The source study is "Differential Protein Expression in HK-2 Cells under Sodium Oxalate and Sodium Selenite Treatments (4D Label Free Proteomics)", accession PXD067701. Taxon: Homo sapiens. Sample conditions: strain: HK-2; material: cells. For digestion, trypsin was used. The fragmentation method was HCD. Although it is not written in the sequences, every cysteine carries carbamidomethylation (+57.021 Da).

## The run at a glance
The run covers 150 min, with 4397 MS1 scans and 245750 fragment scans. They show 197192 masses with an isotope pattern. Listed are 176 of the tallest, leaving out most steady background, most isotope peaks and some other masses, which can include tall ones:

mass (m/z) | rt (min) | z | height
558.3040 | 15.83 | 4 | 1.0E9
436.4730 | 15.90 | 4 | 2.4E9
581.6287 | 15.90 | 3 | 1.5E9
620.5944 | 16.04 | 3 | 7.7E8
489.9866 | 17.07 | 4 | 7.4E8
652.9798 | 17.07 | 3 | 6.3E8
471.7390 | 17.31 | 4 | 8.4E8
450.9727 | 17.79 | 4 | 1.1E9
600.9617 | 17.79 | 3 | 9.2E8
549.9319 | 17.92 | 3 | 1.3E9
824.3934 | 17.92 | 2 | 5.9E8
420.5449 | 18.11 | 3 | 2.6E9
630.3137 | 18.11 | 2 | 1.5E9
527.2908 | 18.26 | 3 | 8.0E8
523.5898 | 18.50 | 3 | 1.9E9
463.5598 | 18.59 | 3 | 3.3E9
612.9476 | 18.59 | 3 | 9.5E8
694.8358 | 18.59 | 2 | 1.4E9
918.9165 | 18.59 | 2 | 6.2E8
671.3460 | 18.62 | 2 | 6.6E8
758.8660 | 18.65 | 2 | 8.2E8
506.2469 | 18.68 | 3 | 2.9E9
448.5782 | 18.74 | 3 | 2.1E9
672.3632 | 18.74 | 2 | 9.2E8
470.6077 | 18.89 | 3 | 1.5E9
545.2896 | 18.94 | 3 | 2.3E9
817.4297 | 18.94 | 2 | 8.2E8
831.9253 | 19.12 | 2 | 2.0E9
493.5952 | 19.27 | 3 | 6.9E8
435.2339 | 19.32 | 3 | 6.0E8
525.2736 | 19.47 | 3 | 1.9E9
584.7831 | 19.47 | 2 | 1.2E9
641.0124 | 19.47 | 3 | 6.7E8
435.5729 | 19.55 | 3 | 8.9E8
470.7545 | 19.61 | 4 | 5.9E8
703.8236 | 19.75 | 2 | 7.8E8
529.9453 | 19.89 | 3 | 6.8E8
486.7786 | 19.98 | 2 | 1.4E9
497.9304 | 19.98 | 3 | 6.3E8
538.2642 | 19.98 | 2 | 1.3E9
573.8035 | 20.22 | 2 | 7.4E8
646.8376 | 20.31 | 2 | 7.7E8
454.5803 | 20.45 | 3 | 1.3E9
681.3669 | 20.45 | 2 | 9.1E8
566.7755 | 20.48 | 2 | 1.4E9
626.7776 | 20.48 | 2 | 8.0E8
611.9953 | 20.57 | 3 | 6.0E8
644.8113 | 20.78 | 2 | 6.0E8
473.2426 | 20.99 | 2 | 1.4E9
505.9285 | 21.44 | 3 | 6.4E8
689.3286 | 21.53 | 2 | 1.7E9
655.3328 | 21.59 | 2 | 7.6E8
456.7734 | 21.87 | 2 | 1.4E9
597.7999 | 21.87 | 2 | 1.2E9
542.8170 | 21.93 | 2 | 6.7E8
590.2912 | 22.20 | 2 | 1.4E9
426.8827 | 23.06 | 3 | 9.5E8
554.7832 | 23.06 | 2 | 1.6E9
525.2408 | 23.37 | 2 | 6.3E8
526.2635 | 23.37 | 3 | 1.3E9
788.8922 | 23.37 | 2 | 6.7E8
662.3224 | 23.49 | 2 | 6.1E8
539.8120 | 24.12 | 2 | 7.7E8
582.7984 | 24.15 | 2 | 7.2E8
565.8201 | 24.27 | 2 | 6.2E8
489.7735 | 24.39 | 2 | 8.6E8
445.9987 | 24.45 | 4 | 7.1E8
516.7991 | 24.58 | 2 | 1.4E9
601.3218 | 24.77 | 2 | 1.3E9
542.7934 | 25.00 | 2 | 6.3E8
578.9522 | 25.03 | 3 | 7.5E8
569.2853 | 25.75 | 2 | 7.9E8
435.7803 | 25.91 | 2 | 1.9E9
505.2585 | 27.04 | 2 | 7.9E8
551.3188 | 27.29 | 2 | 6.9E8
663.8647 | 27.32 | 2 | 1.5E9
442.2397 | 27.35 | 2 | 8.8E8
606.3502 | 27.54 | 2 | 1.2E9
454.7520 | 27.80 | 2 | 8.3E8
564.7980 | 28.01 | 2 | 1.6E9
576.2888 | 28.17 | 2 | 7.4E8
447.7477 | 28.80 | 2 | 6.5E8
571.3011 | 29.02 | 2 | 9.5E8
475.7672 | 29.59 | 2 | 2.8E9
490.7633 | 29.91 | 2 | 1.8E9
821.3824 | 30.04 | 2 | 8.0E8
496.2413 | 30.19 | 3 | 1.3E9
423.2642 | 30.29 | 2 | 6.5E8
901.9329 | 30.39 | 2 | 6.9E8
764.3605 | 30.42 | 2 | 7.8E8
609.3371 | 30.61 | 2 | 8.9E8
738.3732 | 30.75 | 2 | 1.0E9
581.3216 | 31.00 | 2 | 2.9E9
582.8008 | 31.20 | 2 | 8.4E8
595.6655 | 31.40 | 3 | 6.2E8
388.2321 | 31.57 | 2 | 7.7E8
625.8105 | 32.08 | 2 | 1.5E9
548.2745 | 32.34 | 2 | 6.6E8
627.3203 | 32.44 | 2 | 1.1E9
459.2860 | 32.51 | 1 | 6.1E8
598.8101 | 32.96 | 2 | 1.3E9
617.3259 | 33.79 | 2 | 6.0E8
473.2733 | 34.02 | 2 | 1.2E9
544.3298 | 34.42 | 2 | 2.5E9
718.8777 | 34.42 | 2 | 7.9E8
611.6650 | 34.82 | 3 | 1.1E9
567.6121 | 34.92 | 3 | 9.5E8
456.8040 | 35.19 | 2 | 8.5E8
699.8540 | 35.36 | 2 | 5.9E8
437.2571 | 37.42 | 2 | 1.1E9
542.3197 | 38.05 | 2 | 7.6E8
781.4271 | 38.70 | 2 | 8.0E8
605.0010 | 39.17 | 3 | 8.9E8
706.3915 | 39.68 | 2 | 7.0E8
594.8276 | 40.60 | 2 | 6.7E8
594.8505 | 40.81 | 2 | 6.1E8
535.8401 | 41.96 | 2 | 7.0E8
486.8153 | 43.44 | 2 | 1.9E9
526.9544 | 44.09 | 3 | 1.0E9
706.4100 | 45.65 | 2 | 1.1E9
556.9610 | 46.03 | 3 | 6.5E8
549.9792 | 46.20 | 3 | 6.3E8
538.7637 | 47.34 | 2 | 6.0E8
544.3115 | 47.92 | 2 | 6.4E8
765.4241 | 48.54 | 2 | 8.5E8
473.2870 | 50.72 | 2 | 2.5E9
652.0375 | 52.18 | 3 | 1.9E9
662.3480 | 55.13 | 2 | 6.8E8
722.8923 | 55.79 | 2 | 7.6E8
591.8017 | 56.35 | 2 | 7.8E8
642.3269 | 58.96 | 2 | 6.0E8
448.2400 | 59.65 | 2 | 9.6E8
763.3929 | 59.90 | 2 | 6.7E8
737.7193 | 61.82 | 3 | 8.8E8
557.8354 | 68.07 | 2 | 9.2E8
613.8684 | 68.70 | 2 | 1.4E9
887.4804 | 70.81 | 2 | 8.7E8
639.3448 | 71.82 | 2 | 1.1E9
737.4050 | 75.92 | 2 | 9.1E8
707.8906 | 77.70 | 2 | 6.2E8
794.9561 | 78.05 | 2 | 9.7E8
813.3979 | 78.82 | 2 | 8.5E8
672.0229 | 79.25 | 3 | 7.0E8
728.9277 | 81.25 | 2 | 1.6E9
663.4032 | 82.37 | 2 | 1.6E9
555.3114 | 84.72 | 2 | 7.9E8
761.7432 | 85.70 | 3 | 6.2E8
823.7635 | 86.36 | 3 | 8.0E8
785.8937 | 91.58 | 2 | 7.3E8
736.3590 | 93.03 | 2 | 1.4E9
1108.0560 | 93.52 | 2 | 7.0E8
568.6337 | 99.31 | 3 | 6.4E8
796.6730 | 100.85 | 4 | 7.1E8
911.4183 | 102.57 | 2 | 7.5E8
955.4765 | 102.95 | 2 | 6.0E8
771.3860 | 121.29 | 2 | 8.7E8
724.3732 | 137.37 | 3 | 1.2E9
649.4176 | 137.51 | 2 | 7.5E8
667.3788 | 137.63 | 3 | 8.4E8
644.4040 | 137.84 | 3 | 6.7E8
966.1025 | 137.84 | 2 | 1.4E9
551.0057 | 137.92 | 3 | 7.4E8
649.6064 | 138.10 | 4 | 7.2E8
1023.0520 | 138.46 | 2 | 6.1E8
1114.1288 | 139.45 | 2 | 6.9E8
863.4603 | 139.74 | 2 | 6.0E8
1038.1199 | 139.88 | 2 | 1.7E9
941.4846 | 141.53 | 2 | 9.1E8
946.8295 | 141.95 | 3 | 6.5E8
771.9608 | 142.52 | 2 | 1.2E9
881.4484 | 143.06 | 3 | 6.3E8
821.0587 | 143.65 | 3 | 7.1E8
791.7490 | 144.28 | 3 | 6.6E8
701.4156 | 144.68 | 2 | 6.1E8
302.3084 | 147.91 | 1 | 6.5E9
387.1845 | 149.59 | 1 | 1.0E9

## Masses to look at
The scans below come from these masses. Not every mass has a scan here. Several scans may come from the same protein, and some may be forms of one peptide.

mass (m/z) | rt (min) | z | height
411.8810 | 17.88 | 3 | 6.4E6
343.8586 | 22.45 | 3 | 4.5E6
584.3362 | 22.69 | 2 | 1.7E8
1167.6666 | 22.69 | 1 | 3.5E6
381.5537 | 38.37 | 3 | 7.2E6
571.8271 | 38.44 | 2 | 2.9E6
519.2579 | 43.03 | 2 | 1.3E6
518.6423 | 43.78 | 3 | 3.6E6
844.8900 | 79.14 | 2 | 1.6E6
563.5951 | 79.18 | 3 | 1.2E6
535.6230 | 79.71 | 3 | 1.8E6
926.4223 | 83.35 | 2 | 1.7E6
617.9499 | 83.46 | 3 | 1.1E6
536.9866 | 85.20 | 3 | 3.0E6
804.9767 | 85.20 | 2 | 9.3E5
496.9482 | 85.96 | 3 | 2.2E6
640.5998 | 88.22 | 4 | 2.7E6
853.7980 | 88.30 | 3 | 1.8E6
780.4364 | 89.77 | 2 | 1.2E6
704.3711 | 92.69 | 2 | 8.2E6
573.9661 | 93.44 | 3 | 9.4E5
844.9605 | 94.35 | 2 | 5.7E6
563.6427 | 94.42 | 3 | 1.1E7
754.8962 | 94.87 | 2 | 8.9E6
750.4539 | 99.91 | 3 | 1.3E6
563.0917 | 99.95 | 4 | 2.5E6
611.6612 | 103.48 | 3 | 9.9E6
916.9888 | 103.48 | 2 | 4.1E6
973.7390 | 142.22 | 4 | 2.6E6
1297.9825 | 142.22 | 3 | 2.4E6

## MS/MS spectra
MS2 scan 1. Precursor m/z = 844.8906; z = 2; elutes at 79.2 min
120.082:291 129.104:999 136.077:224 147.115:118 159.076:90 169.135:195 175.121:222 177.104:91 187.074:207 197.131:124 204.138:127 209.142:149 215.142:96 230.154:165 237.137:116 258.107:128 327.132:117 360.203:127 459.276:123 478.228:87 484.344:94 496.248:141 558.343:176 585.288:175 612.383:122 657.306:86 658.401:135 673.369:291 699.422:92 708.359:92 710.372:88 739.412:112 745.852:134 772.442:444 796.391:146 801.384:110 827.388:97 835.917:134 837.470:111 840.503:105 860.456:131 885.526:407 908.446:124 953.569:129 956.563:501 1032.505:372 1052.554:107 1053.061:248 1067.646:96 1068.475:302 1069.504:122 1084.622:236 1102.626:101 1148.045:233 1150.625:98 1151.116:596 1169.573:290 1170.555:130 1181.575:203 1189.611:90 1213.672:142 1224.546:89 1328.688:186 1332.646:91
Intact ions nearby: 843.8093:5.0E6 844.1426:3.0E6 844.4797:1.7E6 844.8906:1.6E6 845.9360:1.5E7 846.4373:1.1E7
Peptide call: DAASYICEAAFDEVK, probability 0.85
Source protein: Lamina-associated polypeptide 2, isoform alpha (TMPO, P42166)
Fragment annotation: 120.082 F immonium, 129.104 y1-18, 136.077 Y immonium, 147.115 y1, 159.076 a2, 187.074 b2, 258.107 b3, 327.132 b4-18, 708.359 y6, 908.446 y8, 1068.475 y9, 1181.575 y10

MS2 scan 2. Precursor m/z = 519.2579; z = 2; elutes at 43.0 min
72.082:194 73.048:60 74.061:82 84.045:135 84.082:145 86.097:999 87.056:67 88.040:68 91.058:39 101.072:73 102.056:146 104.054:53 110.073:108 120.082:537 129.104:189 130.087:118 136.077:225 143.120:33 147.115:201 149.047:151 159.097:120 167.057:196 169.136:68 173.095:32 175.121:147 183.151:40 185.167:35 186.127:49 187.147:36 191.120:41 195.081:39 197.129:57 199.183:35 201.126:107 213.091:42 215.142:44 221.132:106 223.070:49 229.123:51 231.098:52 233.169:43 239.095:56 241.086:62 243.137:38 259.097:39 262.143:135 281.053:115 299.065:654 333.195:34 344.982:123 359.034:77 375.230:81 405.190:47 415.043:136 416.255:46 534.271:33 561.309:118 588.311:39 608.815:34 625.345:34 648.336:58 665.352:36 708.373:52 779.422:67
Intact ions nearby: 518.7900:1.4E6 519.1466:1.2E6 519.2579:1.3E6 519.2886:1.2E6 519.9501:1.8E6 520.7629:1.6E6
Peptide call: EEAFWIDK, probability 0.99
Source protein: Apoptotic chromatin condensation inducer in the nucleus (ACIN1, Q9UKV3)
Fragment annotation: 84.045 E-18 immonium, 84.082 K-17 immonium, 86.097 L/I immonium, 88.040 D immonium, 102.056 a1, 120.082 F immonium, 129.104 y1-18, 130.087 y1-17, 147.115 y1, 231.098 a2, 241.086 b2-18, 259.097 b2, 262.143 y2, 375.230 y3, 561.309 y4, 708.373 y5, 779.422 y6

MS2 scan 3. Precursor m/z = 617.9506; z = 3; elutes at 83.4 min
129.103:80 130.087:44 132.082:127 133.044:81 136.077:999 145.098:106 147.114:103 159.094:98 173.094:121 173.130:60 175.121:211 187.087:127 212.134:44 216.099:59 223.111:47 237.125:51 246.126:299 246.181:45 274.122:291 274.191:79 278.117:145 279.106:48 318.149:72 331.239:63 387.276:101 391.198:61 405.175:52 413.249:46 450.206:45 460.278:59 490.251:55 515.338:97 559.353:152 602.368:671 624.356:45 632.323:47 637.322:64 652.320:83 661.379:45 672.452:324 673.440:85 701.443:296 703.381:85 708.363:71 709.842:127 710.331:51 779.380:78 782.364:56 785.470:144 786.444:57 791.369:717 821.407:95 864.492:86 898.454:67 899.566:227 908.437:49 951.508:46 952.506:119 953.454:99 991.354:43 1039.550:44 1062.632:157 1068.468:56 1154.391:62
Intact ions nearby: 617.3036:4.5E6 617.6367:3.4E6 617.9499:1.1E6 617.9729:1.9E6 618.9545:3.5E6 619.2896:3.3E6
Relative to scan 1, this peptide measures about 163.06 Da heavier. The peaks in common include that scan's y1, y6, y8 and y9.
Peptide call: YDAASYICEAAFDEVK, probability 0.98
Source protein: Lamina-associated polypeptide 2, isoform alpha (TMPO, P42166)
Fragment annotation: 129.103 y1-18, 130.087 y1-17, 133.044 C(cam) immonium, 136.077 Y immonium, 147.114 y1, 246.181 y2, 490.251 y4, 637.322 y5, 708.363 y6, 779.380 y7, 908.437 y8, 1068.468 y9

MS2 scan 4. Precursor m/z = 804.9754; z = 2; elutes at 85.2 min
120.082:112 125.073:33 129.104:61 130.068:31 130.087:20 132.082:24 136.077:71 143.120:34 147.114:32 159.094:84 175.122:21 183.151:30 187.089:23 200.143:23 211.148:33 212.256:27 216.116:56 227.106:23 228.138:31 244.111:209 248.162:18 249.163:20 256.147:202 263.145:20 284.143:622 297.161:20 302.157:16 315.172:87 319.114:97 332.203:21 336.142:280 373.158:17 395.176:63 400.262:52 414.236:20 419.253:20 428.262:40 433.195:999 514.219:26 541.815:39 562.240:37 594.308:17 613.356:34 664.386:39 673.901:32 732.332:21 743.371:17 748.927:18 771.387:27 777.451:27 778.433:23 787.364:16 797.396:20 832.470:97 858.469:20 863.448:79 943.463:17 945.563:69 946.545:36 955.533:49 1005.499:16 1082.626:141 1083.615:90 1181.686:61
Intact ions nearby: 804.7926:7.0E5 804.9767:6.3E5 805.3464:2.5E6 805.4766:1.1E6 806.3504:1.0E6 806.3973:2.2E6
Peptide call: ISNIVHISNLVRPF, probability 0.85
Source protein: Apoptotic chromatin condensation inducer in the nucleus (ACIN1, Q9UKV3)
Fragment annotation: 120.082 F immonium, 263.145 y2, 297.161 b3-18, 315.172 b3, 400.262 a4, 428.262 b4, 541.815 y9^2, 664.386 b6, 673.901 b12^2, 777.451 b7, 832.470 y7, 945.563 y8, 1082.626 y9, 1181.686 y10

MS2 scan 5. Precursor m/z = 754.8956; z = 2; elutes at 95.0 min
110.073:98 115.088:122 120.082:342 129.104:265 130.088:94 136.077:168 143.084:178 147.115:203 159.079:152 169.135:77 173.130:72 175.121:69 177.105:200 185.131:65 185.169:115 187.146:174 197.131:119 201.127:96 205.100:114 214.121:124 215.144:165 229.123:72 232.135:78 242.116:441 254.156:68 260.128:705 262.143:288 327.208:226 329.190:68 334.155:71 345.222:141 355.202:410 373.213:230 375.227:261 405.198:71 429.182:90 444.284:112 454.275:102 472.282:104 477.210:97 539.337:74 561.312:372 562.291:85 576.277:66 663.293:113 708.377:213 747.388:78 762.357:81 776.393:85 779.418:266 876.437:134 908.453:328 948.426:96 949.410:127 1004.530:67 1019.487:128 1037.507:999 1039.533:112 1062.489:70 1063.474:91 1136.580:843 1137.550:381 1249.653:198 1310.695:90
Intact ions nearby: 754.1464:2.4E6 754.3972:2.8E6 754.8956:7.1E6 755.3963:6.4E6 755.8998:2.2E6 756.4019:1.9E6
Against scan 2, this peptide measures about 471.28 Da heavier. Shared peaks include scan 2's y1, y2, y3, y4, y5 and y6.
Peptide call: TGTLVEEAFWIDK, probability 0.99
Source protein: Apoptotic chromatin condensation inducer in the nucleus (ACIN1, Q9UKV3)
Fragment annotation: 120.082 F immonium, 129.104 y1-18, 130.088 y1-17, 147.115 y1, 159.079 b2, 187.146 internal TL-28, 197.131 internal TL-18, 201.127 internal VE-28, 215.144 internal TL, 229.123 internal VE, 232.135 a3, 242.116 b3-18, 260.128 b3, 262.143 y2, 355.202 b4-18, 373.213 b4, 375.227 y3, 405.198 internal AFW, 444.284 a5, 454.275 b5-18, 472.282 b5, 561.312 y4, 708.377 y5, 779.418 y6, 908.453 y7, 1019.487 y8-18, 1037.507 y8, 1136.580 y9, 1249.653 y10

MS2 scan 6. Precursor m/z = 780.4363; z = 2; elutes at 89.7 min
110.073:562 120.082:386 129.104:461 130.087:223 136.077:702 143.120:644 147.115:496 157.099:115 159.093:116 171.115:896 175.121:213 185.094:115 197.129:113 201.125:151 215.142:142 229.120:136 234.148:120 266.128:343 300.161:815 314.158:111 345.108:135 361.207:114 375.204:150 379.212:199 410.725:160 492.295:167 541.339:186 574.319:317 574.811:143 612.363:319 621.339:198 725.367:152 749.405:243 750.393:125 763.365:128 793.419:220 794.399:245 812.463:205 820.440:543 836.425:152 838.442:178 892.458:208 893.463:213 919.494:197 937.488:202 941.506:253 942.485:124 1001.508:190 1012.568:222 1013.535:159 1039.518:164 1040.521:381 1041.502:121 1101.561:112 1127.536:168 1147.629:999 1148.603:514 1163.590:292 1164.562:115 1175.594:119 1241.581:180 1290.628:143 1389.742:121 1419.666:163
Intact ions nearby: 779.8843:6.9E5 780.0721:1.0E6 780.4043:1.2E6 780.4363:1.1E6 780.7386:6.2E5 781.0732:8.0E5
Peptide call: AVELPLTHFELYK, probability 0.60
Source protein: 26S proteasome regulatory subunit 6B (PSMC4, P43686), if the peptide is right
Fragment annotation: 110.073 H immonium, 120.082 F immonium, 129.104 y1-18, 130.087 y1-17, 136.077 Y immonium, 143.120 a2, 147.115 y1, 171.115 b2, 300.161 b3, 492.295 b5-18, 574.319 y9^2, 725.367 internal PLTHFE, 937.488 y7, 1147.629 y9, 1389.742 y11

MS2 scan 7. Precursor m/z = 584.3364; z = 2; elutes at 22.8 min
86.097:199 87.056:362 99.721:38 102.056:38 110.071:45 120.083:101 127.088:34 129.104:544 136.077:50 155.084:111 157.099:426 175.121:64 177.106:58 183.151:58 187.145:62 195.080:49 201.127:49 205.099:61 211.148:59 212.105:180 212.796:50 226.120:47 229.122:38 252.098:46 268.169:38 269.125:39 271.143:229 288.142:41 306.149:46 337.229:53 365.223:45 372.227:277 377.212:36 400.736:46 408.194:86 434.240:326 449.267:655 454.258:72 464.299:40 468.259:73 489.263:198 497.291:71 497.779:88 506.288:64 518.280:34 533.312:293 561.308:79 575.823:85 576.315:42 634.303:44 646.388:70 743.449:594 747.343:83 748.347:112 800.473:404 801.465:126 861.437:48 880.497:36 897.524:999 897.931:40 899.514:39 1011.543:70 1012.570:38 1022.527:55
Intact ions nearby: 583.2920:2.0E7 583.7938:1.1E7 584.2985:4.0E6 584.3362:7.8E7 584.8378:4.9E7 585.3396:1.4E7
Peptide call: GVNPGPIVGTTR, probability 0.99
Source protein: Lamina-associated polypeptide 2, isoform alpha (TMPO, P42166)
Fragment annotation: 86.097 L/I immonium, 87.056 N immonium, 127.088 internal PG-28, 129.104 a2, 155.084 internal PG, 157.099 b2, 175.121 y1, 183.151 internal PI-28, 211.148 internal PI, 212.105 internal NP, 268.169 internal GPI, 269.125 internal NPG, 271.143 b3, 365.223 internal PGPI, 372.227 y7^2, 377.212 y3, 400.736 y8^2, 408.194 b5-17, 434.240 y4, 449.267 y9^2, 497.779 y10-17^2, 506.288 y10^2, 533.312 y5, 575.823 p-17^2, 646.388 y6, 743.449 y7, 800.473 y8, 880.497 y9-17, 897.524 y9

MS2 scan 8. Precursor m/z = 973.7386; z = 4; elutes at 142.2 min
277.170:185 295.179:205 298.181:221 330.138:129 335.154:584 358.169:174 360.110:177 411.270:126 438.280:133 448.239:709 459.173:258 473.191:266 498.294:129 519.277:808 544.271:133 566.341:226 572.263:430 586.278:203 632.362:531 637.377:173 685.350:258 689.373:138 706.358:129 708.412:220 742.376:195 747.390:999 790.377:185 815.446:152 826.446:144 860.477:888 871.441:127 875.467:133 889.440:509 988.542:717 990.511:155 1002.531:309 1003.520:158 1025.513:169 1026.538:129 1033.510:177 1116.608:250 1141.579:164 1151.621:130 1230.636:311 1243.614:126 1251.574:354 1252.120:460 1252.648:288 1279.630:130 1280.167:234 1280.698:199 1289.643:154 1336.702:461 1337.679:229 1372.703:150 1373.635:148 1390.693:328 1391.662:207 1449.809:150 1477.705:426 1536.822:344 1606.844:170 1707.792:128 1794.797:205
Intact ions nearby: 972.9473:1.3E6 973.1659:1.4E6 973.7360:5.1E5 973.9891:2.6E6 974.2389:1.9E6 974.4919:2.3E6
Peptide call: VDDEILGFISEATPLGGIQAASTESCNQQLDLALCR, probability 0.99
Source protein: Lamina-associated polypeptide 2, isoform alpha (TMPO, P42166)
Fragment annotation: 330.138 b3, 335.154 y2, 360.110 internal DDE, 448.239 y3, 459.173 b4, 473.191 internal DDEI, 519.277 y4, 544.271 a5, 572.263 b5, 632.362 y5, 685.350 b6, 742.376 b7, 747.390 y6, 860.477 y7, 889.440 b8, 988.542 y8, 1002.531 b9, 1116.608 y9, 1230.636 y10, 1289.643 b12, 1337.679 y25^2, 1373.635 y11-17, 1390.693 b13, 1477.705 y12, 1707.792 y14

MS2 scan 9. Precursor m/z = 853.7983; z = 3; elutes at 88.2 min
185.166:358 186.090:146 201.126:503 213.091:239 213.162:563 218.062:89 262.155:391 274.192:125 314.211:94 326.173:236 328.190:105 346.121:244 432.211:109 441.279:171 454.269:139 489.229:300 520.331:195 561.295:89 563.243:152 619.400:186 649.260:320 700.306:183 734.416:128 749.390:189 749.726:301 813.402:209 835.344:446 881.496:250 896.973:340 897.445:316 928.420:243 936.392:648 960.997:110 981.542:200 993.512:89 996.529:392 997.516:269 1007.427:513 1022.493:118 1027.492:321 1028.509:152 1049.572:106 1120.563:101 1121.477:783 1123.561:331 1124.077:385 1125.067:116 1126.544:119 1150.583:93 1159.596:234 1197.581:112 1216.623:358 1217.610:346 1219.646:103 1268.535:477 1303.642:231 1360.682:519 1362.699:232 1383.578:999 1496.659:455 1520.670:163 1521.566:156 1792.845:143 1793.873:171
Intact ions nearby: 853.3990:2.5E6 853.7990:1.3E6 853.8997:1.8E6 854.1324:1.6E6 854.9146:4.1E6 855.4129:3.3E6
Peptide call: SLIPDIKPLAGQEAVVDLHADDSR, probability 0.90
Source protein: Apoptotic chromatin condensation inducer in the nucleus (ACIN1, Q9UKV3)
Fragment annotation: 201.126 b2, 262.155 y2, 314.211 b3, 563.243 y5, 700.306 y6, 749.390 y21^3, 749.726 y21^3 M+1, 813.402 y7, 928.420 y8, 960.997 y18^2, 1027.492 y9, 1123.561 y21^2, 1126.544 y10, 1197.581 y11
Probably co-isolated: NACGSGYDFDVFVVR, 2+, precursor 853.40. Ions: 186.090 b2, 274.192 y2, 346.121 b3, 520.331 y4, 619.400 y5, 881.496 y7, 996.529 y8, 1303.642 y11

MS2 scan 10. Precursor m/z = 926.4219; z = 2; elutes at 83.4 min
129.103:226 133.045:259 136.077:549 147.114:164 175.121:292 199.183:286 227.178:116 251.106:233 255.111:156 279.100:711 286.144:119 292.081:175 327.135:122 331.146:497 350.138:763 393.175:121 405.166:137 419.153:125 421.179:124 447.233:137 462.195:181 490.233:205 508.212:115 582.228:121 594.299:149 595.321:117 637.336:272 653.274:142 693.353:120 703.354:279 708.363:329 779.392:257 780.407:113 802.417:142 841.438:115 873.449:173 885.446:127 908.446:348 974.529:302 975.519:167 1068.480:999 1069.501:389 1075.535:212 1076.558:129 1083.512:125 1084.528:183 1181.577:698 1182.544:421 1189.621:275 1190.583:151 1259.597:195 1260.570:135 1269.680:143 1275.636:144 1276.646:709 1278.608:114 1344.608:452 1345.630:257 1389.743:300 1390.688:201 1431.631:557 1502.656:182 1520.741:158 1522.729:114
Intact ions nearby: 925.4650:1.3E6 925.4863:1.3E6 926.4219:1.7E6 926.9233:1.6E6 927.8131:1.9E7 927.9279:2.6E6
Same neutral mass as scan 3, in a different charge state and at about the same time. The peaks in common include that scan's y1, y5, y6, y7, y8 and y9.
Peptide call: YDAASYICEAAFDEVK, probability 0.99
Source protein: Lamina-associated polypeptide 2, isoform alpha (TMPO, P42166)
Fragment annotation: 129.103 y1-18, 133.045 C(cam) immonium, 136.077 Y immonium, 147.114 y1, 251.106 a2, 279.100 b2, 350.138 b3, 421.179 b4, 508.212 b5, 637.336 y5, 653.274 b6-18, 708.363 y6, 779.392 y7, 908.446 y8, 1068.480 y9, 1181.577 y10, 1344.608 y11, 1431.631 y12, 1502.656 y13

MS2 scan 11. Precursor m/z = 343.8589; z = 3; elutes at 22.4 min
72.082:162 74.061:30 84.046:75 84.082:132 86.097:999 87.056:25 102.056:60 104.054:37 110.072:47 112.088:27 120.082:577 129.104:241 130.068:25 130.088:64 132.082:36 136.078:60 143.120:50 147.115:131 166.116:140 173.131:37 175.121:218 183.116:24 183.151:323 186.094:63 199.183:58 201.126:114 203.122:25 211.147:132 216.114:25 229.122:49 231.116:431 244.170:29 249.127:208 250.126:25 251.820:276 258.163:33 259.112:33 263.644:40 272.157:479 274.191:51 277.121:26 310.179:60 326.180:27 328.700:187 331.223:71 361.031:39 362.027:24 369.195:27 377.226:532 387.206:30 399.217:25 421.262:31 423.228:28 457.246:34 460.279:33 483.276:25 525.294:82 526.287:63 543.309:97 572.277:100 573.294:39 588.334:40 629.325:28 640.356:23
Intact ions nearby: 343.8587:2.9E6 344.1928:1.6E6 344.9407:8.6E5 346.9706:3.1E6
Peptide call: EFPLPDRR, probability 0.98
Source protein: 26S proteasome regulatory subunit 6B (PSMC4, P43686)
Fragment annotation: 84.046 E-18 immonium, 86.097 L/I immonium, 102.056 a1, 112.088 R-17 immonium, 120.082 F immonium, 166.116 y2^2, 175.121 y1, 183.151 internal PL-28, 211.147 internal PL, 249.127 a2, 251.820 y6^3, 259.112 b2-18, 263.644 y4-17^2, 272.157 y4^2, 277.121 b2, 328.700 y5^2, 331.223 y2, 369.195 internal PDR, 377.226 y6^2, 423.228 internal PLPD, 525.294 y4-18, 543.309 y4

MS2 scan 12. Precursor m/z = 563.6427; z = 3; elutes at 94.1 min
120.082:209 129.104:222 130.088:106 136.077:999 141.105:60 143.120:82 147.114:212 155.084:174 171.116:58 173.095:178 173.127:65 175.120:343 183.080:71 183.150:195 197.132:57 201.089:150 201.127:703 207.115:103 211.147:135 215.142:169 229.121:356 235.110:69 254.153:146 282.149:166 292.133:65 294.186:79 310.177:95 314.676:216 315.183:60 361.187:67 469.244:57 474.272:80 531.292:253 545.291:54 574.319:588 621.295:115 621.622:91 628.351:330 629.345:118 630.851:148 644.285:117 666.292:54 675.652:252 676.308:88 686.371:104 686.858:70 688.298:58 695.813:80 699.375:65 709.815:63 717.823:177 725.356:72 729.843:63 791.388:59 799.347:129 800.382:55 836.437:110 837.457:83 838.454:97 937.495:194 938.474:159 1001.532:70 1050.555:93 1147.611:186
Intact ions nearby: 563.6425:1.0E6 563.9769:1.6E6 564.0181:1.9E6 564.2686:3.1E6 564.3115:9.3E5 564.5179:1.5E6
Peptide call: EAVELPLTHFELYK, probability 0.99
Source protein: 26S proteasome regulatory subunit 6B (PSMC4, P43686)
Fragment annotation: 120.082 F immonium, 129.104 y1-18, 130.088 y1-17, 136.077 Y immonium, 147.114 y1, 173.095 a2, 183.080 b2-18, 201.089 b2, 282.149 b3-18, 310.177 y2, 469.244 y7^2, 574.319 y9^2, 630.851 y10^2, 686.371 y11-18^2, 686.858 y11-17^2, 699.375 y5, 836.437 y6, 937.495 y7, 1050.555 y8, 1147.611 y9

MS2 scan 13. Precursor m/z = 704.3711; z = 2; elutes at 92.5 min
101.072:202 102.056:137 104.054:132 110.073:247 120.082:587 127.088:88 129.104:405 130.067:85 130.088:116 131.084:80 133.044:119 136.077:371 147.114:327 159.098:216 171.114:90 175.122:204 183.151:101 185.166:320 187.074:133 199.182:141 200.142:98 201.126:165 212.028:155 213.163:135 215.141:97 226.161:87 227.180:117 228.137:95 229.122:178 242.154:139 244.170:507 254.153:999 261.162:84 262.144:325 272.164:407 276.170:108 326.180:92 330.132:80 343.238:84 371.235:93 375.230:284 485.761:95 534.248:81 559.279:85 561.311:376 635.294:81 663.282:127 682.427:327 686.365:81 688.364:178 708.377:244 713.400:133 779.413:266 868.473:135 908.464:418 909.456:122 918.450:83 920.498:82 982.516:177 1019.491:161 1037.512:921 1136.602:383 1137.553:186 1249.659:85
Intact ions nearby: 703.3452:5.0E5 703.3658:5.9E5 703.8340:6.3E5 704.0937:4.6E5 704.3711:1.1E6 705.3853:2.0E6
Compared with scan 5, the neutral mass is about 101.05 Da lighter. Recurring here: scan 5's y2, y3, y4, y5, y6, y7, y8 and y10. Moved by the same mass: scan 5's b4 to 272.164 (b3 here), b5 to 371.235 (b4 here).
Peptide call: GTLVEEAFWIDK, probability 0.99
Source protein: Apoptotic chromatin condensation inducer in the nucleus (ACIN1, Q9UKV3)
Fragment annotation: 102.056 E immonium, 120.082 F immonium, 129.104 y1-18, 130.088 y1-17, 131.084 a2, 147.114 y1, 185.166 internal LV-28, 201.126 internal VE-28, 213.163 internal LV, 215.141 internal TL, 229.122 internal VE, 244.170 a3, 254.153 b3-18, 262.144 y2, 272.164 b3, 330.132 internal EEA, 343.238 a4, 371.235 b4, 375.230 y3, 561.311 y4, 708.377 y5, 779.413 y6, 908.464 y7, 1019.491 y8-18, 1037.512 y8, 1249.659 y10

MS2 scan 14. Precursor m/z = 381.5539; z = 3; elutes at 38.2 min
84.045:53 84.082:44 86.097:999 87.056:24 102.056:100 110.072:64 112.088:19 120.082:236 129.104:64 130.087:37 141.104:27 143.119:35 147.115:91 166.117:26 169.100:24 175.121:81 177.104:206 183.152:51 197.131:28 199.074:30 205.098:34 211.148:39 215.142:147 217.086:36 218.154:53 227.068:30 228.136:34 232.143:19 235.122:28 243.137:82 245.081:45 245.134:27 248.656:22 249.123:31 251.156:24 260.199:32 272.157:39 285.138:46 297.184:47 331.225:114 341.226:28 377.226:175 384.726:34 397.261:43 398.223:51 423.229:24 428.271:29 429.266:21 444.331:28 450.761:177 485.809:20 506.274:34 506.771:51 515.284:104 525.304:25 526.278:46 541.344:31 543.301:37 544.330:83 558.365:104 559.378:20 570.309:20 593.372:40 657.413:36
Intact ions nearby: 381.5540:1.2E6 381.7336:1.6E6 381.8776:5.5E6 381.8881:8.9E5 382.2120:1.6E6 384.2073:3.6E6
Against scan 11, the neutral mass is about 113.09 Da heavier. Recurring here: that scan's y1, y2, y2^2, y4, y4^2 and y6^2.
Peptide call: IEFPLPDRR, probability 0.99
Source protein: 26S proteasome regulatory subunit 6B (PSMC4, P43686)
Fragment annotation: 84.045 E-18 immonium, 86.097 L/I immonium, 102.056 E immonium, 112.088 R-17 immonium, 120.082 F immonium, 166.117 y2^2, 175.121 y1, 183.152 internal PL-28, 211.148 internal PL, 215.142 a2, 243.137 b2, 272.157 y4^2, 331.225 y2, 377.226 y6^2, 423.229 internal PLPD, 450.761 y7^2, 506.274 y8-18^2, 506.771 y8-17^2, 515.284 y8^2, 526.278 y4-17, 543.301 y4

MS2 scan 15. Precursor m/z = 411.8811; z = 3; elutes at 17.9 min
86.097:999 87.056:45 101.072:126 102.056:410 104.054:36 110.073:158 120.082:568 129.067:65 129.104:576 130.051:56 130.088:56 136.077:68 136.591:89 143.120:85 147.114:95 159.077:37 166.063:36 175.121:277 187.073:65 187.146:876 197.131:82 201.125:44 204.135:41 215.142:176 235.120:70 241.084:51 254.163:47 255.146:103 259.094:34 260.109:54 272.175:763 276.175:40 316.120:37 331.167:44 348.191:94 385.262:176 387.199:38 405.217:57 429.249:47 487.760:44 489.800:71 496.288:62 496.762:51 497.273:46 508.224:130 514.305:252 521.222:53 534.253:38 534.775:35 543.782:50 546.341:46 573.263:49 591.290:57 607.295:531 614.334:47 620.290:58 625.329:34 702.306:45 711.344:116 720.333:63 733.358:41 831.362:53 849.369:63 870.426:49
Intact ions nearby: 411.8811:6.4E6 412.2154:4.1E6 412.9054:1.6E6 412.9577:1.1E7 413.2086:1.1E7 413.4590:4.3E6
Peptide call: FKEEGEEIPR, probability 0.99
Source protein: Apoptotic chromatin condensation inducer in the nucleus (ACIN1, Q9UKV3)
Fragment annotation: 86.097 L/I immonium, 102.056 E immonium, 120.082 F immonium, 136.591 y2^2, 159.077 internal EG-28, 175.121 y1, 187.073 internal EG, 241.084 internal EE-18, 254.163 y2-18, 255.146 y2-17, 259.094 internal EE, 272.175 y2, 276.175 b2, 316.120 internal EEG, 385.262 y3, 405.217 b3, 496.288 y4-18, 497.273 y4-17, 514.305 y4, 534.775 y9-18^2, 543.782 y9^2, 591.290 b5, 625.329 y5-18, 720.333 b6, 831.362 b7-18, 849.369 b7

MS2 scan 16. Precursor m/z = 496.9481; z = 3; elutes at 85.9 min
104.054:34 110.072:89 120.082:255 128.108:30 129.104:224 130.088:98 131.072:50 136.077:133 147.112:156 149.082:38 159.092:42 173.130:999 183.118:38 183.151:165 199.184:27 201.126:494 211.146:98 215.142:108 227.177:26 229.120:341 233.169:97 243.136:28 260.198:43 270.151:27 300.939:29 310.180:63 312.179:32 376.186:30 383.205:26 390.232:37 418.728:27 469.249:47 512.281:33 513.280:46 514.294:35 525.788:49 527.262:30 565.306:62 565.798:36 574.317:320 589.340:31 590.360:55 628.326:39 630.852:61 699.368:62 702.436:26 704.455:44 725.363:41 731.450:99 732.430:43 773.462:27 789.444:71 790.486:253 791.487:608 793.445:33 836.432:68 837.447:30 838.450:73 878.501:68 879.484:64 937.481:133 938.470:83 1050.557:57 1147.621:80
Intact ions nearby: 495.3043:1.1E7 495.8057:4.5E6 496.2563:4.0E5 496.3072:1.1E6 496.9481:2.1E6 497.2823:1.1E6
Compared with scan 12, the neutral mass is about 200.08 Da lighter. Recurring here: that scan's y5, y6, y7, y7^2, y8, y9, y9^2 and y10^2.
Peptide call: VELPLTHFELYK, probability 0.99
Source protein: 26S proteasome regulatory subunit 6B (PSMC4, P43686)
Fragment annotation: 110.072 H immonium, 120.082 F immonium, 129.104 y1-18, 130.088 y1-17, 136.077 Y immonium, 147.112 y1, 201.126 a2, 229.120 b2, 310.180 y2, 469.249 y7^2, 525.788 y8^2, 527.262 internal HFEL, 565.306 y9-18^2, 565.798 y9-17^2, 574.317 y9^2, 630.852 y10^2, 699.368 y5, 725.363 internal PLTHFE, 836.432 y6, 937.481 y7, 1050.557 y8, 1147.621 y9

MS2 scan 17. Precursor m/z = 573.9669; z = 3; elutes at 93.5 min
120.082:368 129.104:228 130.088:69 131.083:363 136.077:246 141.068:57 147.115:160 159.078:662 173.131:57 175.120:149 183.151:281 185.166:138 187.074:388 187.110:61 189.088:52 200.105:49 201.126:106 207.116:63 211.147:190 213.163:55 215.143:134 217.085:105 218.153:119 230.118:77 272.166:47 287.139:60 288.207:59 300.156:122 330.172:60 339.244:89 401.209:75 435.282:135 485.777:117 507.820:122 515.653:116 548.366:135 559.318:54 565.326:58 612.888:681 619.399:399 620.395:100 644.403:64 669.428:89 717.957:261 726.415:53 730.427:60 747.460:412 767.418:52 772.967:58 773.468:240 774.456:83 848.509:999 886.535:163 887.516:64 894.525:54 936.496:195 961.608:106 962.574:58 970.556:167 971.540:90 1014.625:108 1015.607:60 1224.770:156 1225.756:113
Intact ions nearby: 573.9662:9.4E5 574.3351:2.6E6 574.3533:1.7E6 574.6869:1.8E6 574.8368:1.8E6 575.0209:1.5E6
Peptide call: DASELSFPFHESILK, probability 0.30
Source protein: Lamina-associated polypeptide 2, isoform alpha (TMPO, P42166), if the peptide is right
Fragment annotation: 120.082 F immonium, 129.104 y1-18, 130.088 y1-17, 147.115 y1, 159.078 a2, 187.074 b2, 485.777 y8^2, 726.415 y6

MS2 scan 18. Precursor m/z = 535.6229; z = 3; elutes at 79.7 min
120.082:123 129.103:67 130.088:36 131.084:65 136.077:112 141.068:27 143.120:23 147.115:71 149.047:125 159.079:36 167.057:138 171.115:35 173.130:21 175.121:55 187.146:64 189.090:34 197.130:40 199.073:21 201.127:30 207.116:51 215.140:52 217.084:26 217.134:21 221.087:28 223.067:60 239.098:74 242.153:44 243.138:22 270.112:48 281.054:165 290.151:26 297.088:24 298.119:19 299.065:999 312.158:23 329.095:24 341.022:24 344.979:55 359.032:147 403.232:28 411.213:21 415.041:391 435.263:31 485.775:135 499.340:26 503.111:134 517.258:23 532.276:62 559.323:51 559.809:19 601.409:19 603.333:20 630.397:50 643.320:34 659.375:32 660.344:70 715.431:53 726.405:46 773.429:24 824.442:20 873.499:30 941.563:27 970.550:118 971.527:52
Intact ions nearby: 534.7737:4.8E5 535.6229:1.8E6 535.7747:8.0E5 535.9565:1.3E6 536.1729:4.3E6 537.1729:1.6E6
Peptide call: ASELSFPFHESILK, probability 0.99
Source protein: Lamina-associated polypeptide 2, isoform alpha (TMPO, P42166)
Fragment annotation: 120.082 F immonium, 129.103 y1-18, 130.088 y1-17, 131.084 a2, 141.068 b2-18, 147.115 y1, 159.079 b2, 187.146 y3^2, 270.112 b3-18, 485.775 y8^2, 559.323 y9^2, 659.375 y11^2, 873.499 y7, 970.550 y8

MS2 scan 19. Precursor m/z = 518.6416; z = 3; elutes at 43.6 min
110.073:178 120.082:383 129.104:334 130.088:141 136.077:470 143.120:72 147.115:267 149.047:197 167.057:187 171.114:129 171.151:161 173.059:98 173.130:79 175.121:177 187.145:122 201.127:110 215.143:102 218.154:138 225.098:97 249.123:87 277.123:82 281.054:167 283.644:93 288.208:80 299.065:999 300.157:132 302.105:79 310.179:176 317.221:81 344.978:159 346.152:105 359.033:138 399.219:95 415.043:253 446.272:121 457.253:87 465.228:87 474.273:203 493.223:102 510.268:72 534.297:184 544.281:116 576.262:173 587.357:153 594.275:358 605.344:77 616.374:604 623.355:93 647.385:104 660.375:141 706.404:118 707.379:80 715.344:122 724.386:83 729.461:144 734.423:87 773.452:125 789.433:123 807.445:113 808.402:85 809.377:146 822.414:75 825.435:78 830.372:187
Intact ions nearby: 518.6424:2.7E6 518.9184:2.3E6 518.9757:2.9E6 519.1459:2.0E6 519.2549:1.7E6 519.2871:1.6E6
Peptide call: VVSHSLTTLGLEVAK, probability 0.99
Source protein: Lamina-associated polypeptide 2, isoform alpha (TMPO, P42166)
Fragment annotation: 110.073 H immonium, 129.104 y1-18, 130.088 y1-17, 147.115 y1, 171.151 a2, 201.127 y2-17, 218.154 y2, 300.157 internal GLE, 317.221 y3, 446.272 y4, 510.268 b5, 605.344 b6-18, 616.374 y6, 623.355 b6, 706.404 b7-18, 724.386 b7, 729.461 y7, 807.445 b8-18, 825.435 b8

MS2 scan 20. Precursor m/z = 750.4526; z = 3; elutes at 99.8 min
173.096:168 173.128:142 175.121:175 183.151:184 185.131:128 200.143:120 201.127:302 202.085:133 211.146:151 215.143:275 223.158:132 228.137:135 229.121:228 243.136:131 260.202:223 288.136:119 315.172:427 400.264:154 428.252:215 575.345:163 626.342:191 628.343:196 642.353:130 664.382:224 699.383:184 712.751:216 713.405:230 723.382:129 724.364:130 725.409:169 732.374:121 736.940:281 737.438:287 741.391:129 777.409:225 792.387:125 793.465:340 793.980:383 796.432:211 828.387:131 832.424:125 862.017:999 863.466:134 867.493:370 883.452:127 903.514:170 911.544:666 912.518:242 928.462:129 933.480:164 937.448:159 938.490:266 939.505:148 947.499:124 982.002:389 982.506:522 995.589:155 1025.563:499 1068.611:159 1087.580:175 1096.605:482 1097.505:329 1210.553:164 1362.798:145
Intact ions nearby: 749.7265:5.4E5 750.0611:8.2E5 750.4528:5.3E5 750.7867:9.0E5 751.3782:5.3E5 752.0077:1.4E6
Against scan 4, this peptide measures about 640.40 Da heavier. Shared peaks include scan 4's b3, b4 and b6. Moved by the same mass, divided by the ion's charge: scan 4's y9^2 to 862.017 (y15^2 here).
Peptide call: ISNIVHISNLVRPFTLGQLK, probability 0.90
Source protein: Apoptotic chromatin condensation inducer in the nucleus (ACIN1, Q9UKV3)
Fragment annotation: 173.128 a2, 201.127 b2, 260.202 y2, 315.172 b3, 428.252 b4, 664.382 b6, 712.751 y19^3, 736.940 y13^2, 737.438 y13^2 M+1, 793.465 y14^2, 862.017 y15^2, 903.514 y8, 911.544 y16^2, 995.589 b18^2, 1068.611 y19^2

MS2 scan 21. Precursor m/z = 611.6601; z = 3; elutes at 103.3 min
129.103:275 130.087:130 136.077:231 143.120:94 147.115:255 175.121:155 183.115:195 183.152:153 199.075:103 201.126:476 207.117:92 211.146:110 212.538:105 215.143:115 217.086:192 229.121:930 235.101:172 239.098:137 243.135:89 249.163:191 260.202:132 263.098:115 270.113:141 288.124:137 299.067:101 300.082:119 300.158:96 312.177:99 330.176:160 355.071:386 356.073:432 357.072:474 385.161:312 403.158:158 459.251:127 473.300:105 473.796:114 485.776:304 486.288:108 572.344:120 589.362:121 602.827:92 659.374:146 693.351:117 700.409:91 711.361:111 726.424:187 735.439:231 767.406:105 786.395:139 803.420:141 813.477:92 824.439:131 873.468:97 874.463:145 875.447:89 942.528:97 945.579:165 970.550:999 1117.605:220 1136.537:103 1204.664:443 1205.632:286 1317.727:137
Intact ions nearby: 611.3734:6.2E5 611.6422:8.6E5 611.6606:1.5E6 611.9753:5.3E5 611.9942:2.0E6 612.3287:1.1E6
Compared with scan 18, the neutral mass is about 228.11 Da heavier. Recurring here: scan 18's y1, y8, y8^2 and y11^2.
Peptide call: IDASELSFPFHESILK, probability 0.99
Source protein: Lamina-associated polypeptide 2, isoform alpha (TMPO, P42166)
Fragment annotation: 129.103 y1-18, 130.087 y1-17, 147.115 y1, 201.126 a2, 229.121 b2, 260.202 y2, 270.113 internal ASE-18, 288.124 internal ASE, 300.158 b3, 485.776 y8^2, 572.344 y5-17, 589.362 y5, 602.827 y10^2, 659.374 y11^2, 726.424 y6, 767.406 y13^2, 970.550 y8, 1117.605 y9, 1204.664 y10, 1317.727 y11

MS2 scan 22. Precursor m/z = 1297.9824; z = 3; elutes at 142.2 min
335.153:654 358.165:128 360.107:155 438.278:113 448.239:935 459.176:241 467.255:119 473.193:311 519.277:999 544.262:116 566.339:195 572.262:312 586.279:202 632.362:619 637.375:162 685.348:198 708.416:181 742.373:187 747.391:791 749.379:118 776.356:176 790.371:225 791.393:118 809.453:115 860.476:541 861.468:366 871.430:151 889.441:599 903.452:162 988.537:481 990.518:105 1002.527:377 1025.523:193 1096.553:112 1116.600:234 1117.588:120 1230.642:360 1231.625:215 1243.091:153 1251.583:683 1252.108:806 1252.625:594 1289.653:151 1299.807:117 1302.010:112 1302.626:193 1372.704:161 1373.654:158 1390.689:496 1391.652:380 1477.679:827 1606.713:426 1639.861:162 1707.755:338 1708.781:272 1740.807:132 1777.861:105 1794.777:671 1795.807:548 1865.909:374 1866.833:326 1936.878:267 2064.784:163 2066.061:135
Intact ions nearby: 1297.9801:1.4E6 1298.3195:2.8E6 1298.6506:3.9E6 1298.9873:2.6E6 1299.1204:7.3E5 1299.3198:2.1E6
Same neutral mass as scan 8, at another charge and at about the same time. Shared peaks include that scan's y3, y4, y5, y6, y7, y8, y9 and y10.
Peptide call: VDDEILGFISEATPLGGIQAASTESCNQQLDLALCR, probability 0.99
Source protein: Lamina-associated polypeptide 2, isoform alpha (TMPO, P42166)
Fragment annotation: 335.153 y2, 358.165 internal DEI, 360.107 internal DDE, 438.278 internal PLGGI, 448.239 y3, 459.176 b4, 473.193 internal DDEI, 519.277 y4, 566.339 internal PLGGIQ, 572.262 b5, 632.362 y5, 685.348 b6, 742.373 b7, 747.391 y6, 860.476 y7, 871.430 b8-18, 889.441 b8, 988.537 y8, 1002.527 b9, 1116.600 y9, 1230.642 y10, 1373.654 y11-17, 1390.689 b13

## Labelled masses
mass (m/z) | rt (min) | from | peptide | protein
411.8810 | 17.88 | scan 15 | FKEEGEEIPR | ACIN1
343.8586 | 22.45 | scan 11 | EFPLPDRR | PSMC4
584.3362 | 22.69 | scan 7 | GVNPGPIVGTTR | TMPO
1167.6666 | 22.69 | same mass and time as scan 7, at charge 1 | GVNPGPIVGTTR | TMPO
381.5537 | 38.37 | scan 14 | IEFPLPDRR | PSMC4
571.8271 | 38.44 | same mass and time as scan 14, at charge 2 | IEFPLPDRR | PSMC4
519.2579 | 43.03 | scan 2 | EEAFWIDK | ACIN1
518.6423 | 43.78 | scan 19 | VVSHSLTTLGLEVAK | TMPO
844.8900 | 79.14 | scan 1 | DAASYICEAAFDEVK | TMPO
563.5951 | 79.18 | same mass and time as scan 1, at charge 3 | DAASYICEAAFDEVK | TMPO
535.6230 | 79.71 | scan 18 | ASELSFPFHESILK | TMPO
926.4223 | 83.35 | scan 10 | YDAASYICEAAFDEVK | TMPO
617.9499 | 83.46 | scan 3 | YDAASYICEAAFDEVK | TMPO
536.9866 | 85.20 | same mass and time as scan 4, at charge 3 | ISNIVHISNLVRPF | ACIN1
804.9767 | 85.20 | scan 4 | ISNIVHISNLVRPF | ACIN1
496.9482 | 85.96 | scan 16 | VELPLTHFELYK | PSMC4
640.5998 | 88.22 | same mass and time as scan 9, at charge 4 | SLIPDIKPLAGQEAVVDLHADDSR | ACIN1
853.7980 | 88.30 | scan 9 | SLIPDIKPLAGQEAVVDLHADDSR | ACIN1
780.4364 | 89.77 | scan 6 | AVELPLTHFELYK (uncertain) | PSMC4, if the peptide is right
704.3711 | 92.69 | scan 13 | GTLVEEAFWIDK | ACIN1
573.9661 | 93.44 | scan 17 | DASELSFPFHESILK (only a guess) | TMPO, if the peptide is right
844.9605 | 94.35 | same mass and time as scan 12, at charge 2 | EAVELPLTHFELYK | PSMC4
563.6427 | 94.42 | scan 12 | EAVELPLTHFELYK | PSMC4
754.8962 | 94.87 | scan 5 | TGTLVEEAFWIDK | ACIN1
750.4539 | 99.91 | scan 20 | ISNIVHISNLVRPFTLGQLK | ACIN1
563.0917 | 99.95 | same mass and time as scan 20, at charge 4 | ISNIVHISNLVRPFTLGQLK | ACIN1
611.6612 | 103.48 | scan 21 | IDASELSFPFHESILK | TMPO
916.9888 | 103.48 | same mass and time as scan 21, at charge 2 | IDASELSFPFHESILK | TMPO
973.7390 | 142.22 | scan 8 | VDDEILGFISEATPLGGIQAASTESCNQQLDLALCR | TMPO
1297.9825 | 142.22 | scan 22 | VDDEILGFISEATPLGGIQAASTESCNQQLDLALCR | TMPO

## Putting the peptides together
- Scans 1, 3, 7, 8, 10, 18, 19, 21 and 22: 7 peptides of Lamina-associated polypeptide 2, isoform alpha (TMPO, P42166). These scans cover residues 128-139, 464-478, 485-500, 536-571 and 622-637 of its 694 residues. Scan 17 may belong here too.
- Scans 2, 4, 5, 9, 13, 15 and 20: 7 peptides of Apoptotic chromatin condensation inducer in the nucleus (ACIN1, Q9UKV3). These scans cover residues 304-313, 873-896, 1010-1029 and 1035-1047 of its 1341 residues.
- Scans 11, 12, 14 and 16: 4 peptides of 26S proteasome regulatory subunit 6B (PSMC4, P43686). These scans cover residues 179-192 and 331-339 of its 418 residues. Scan 6 may belong here too.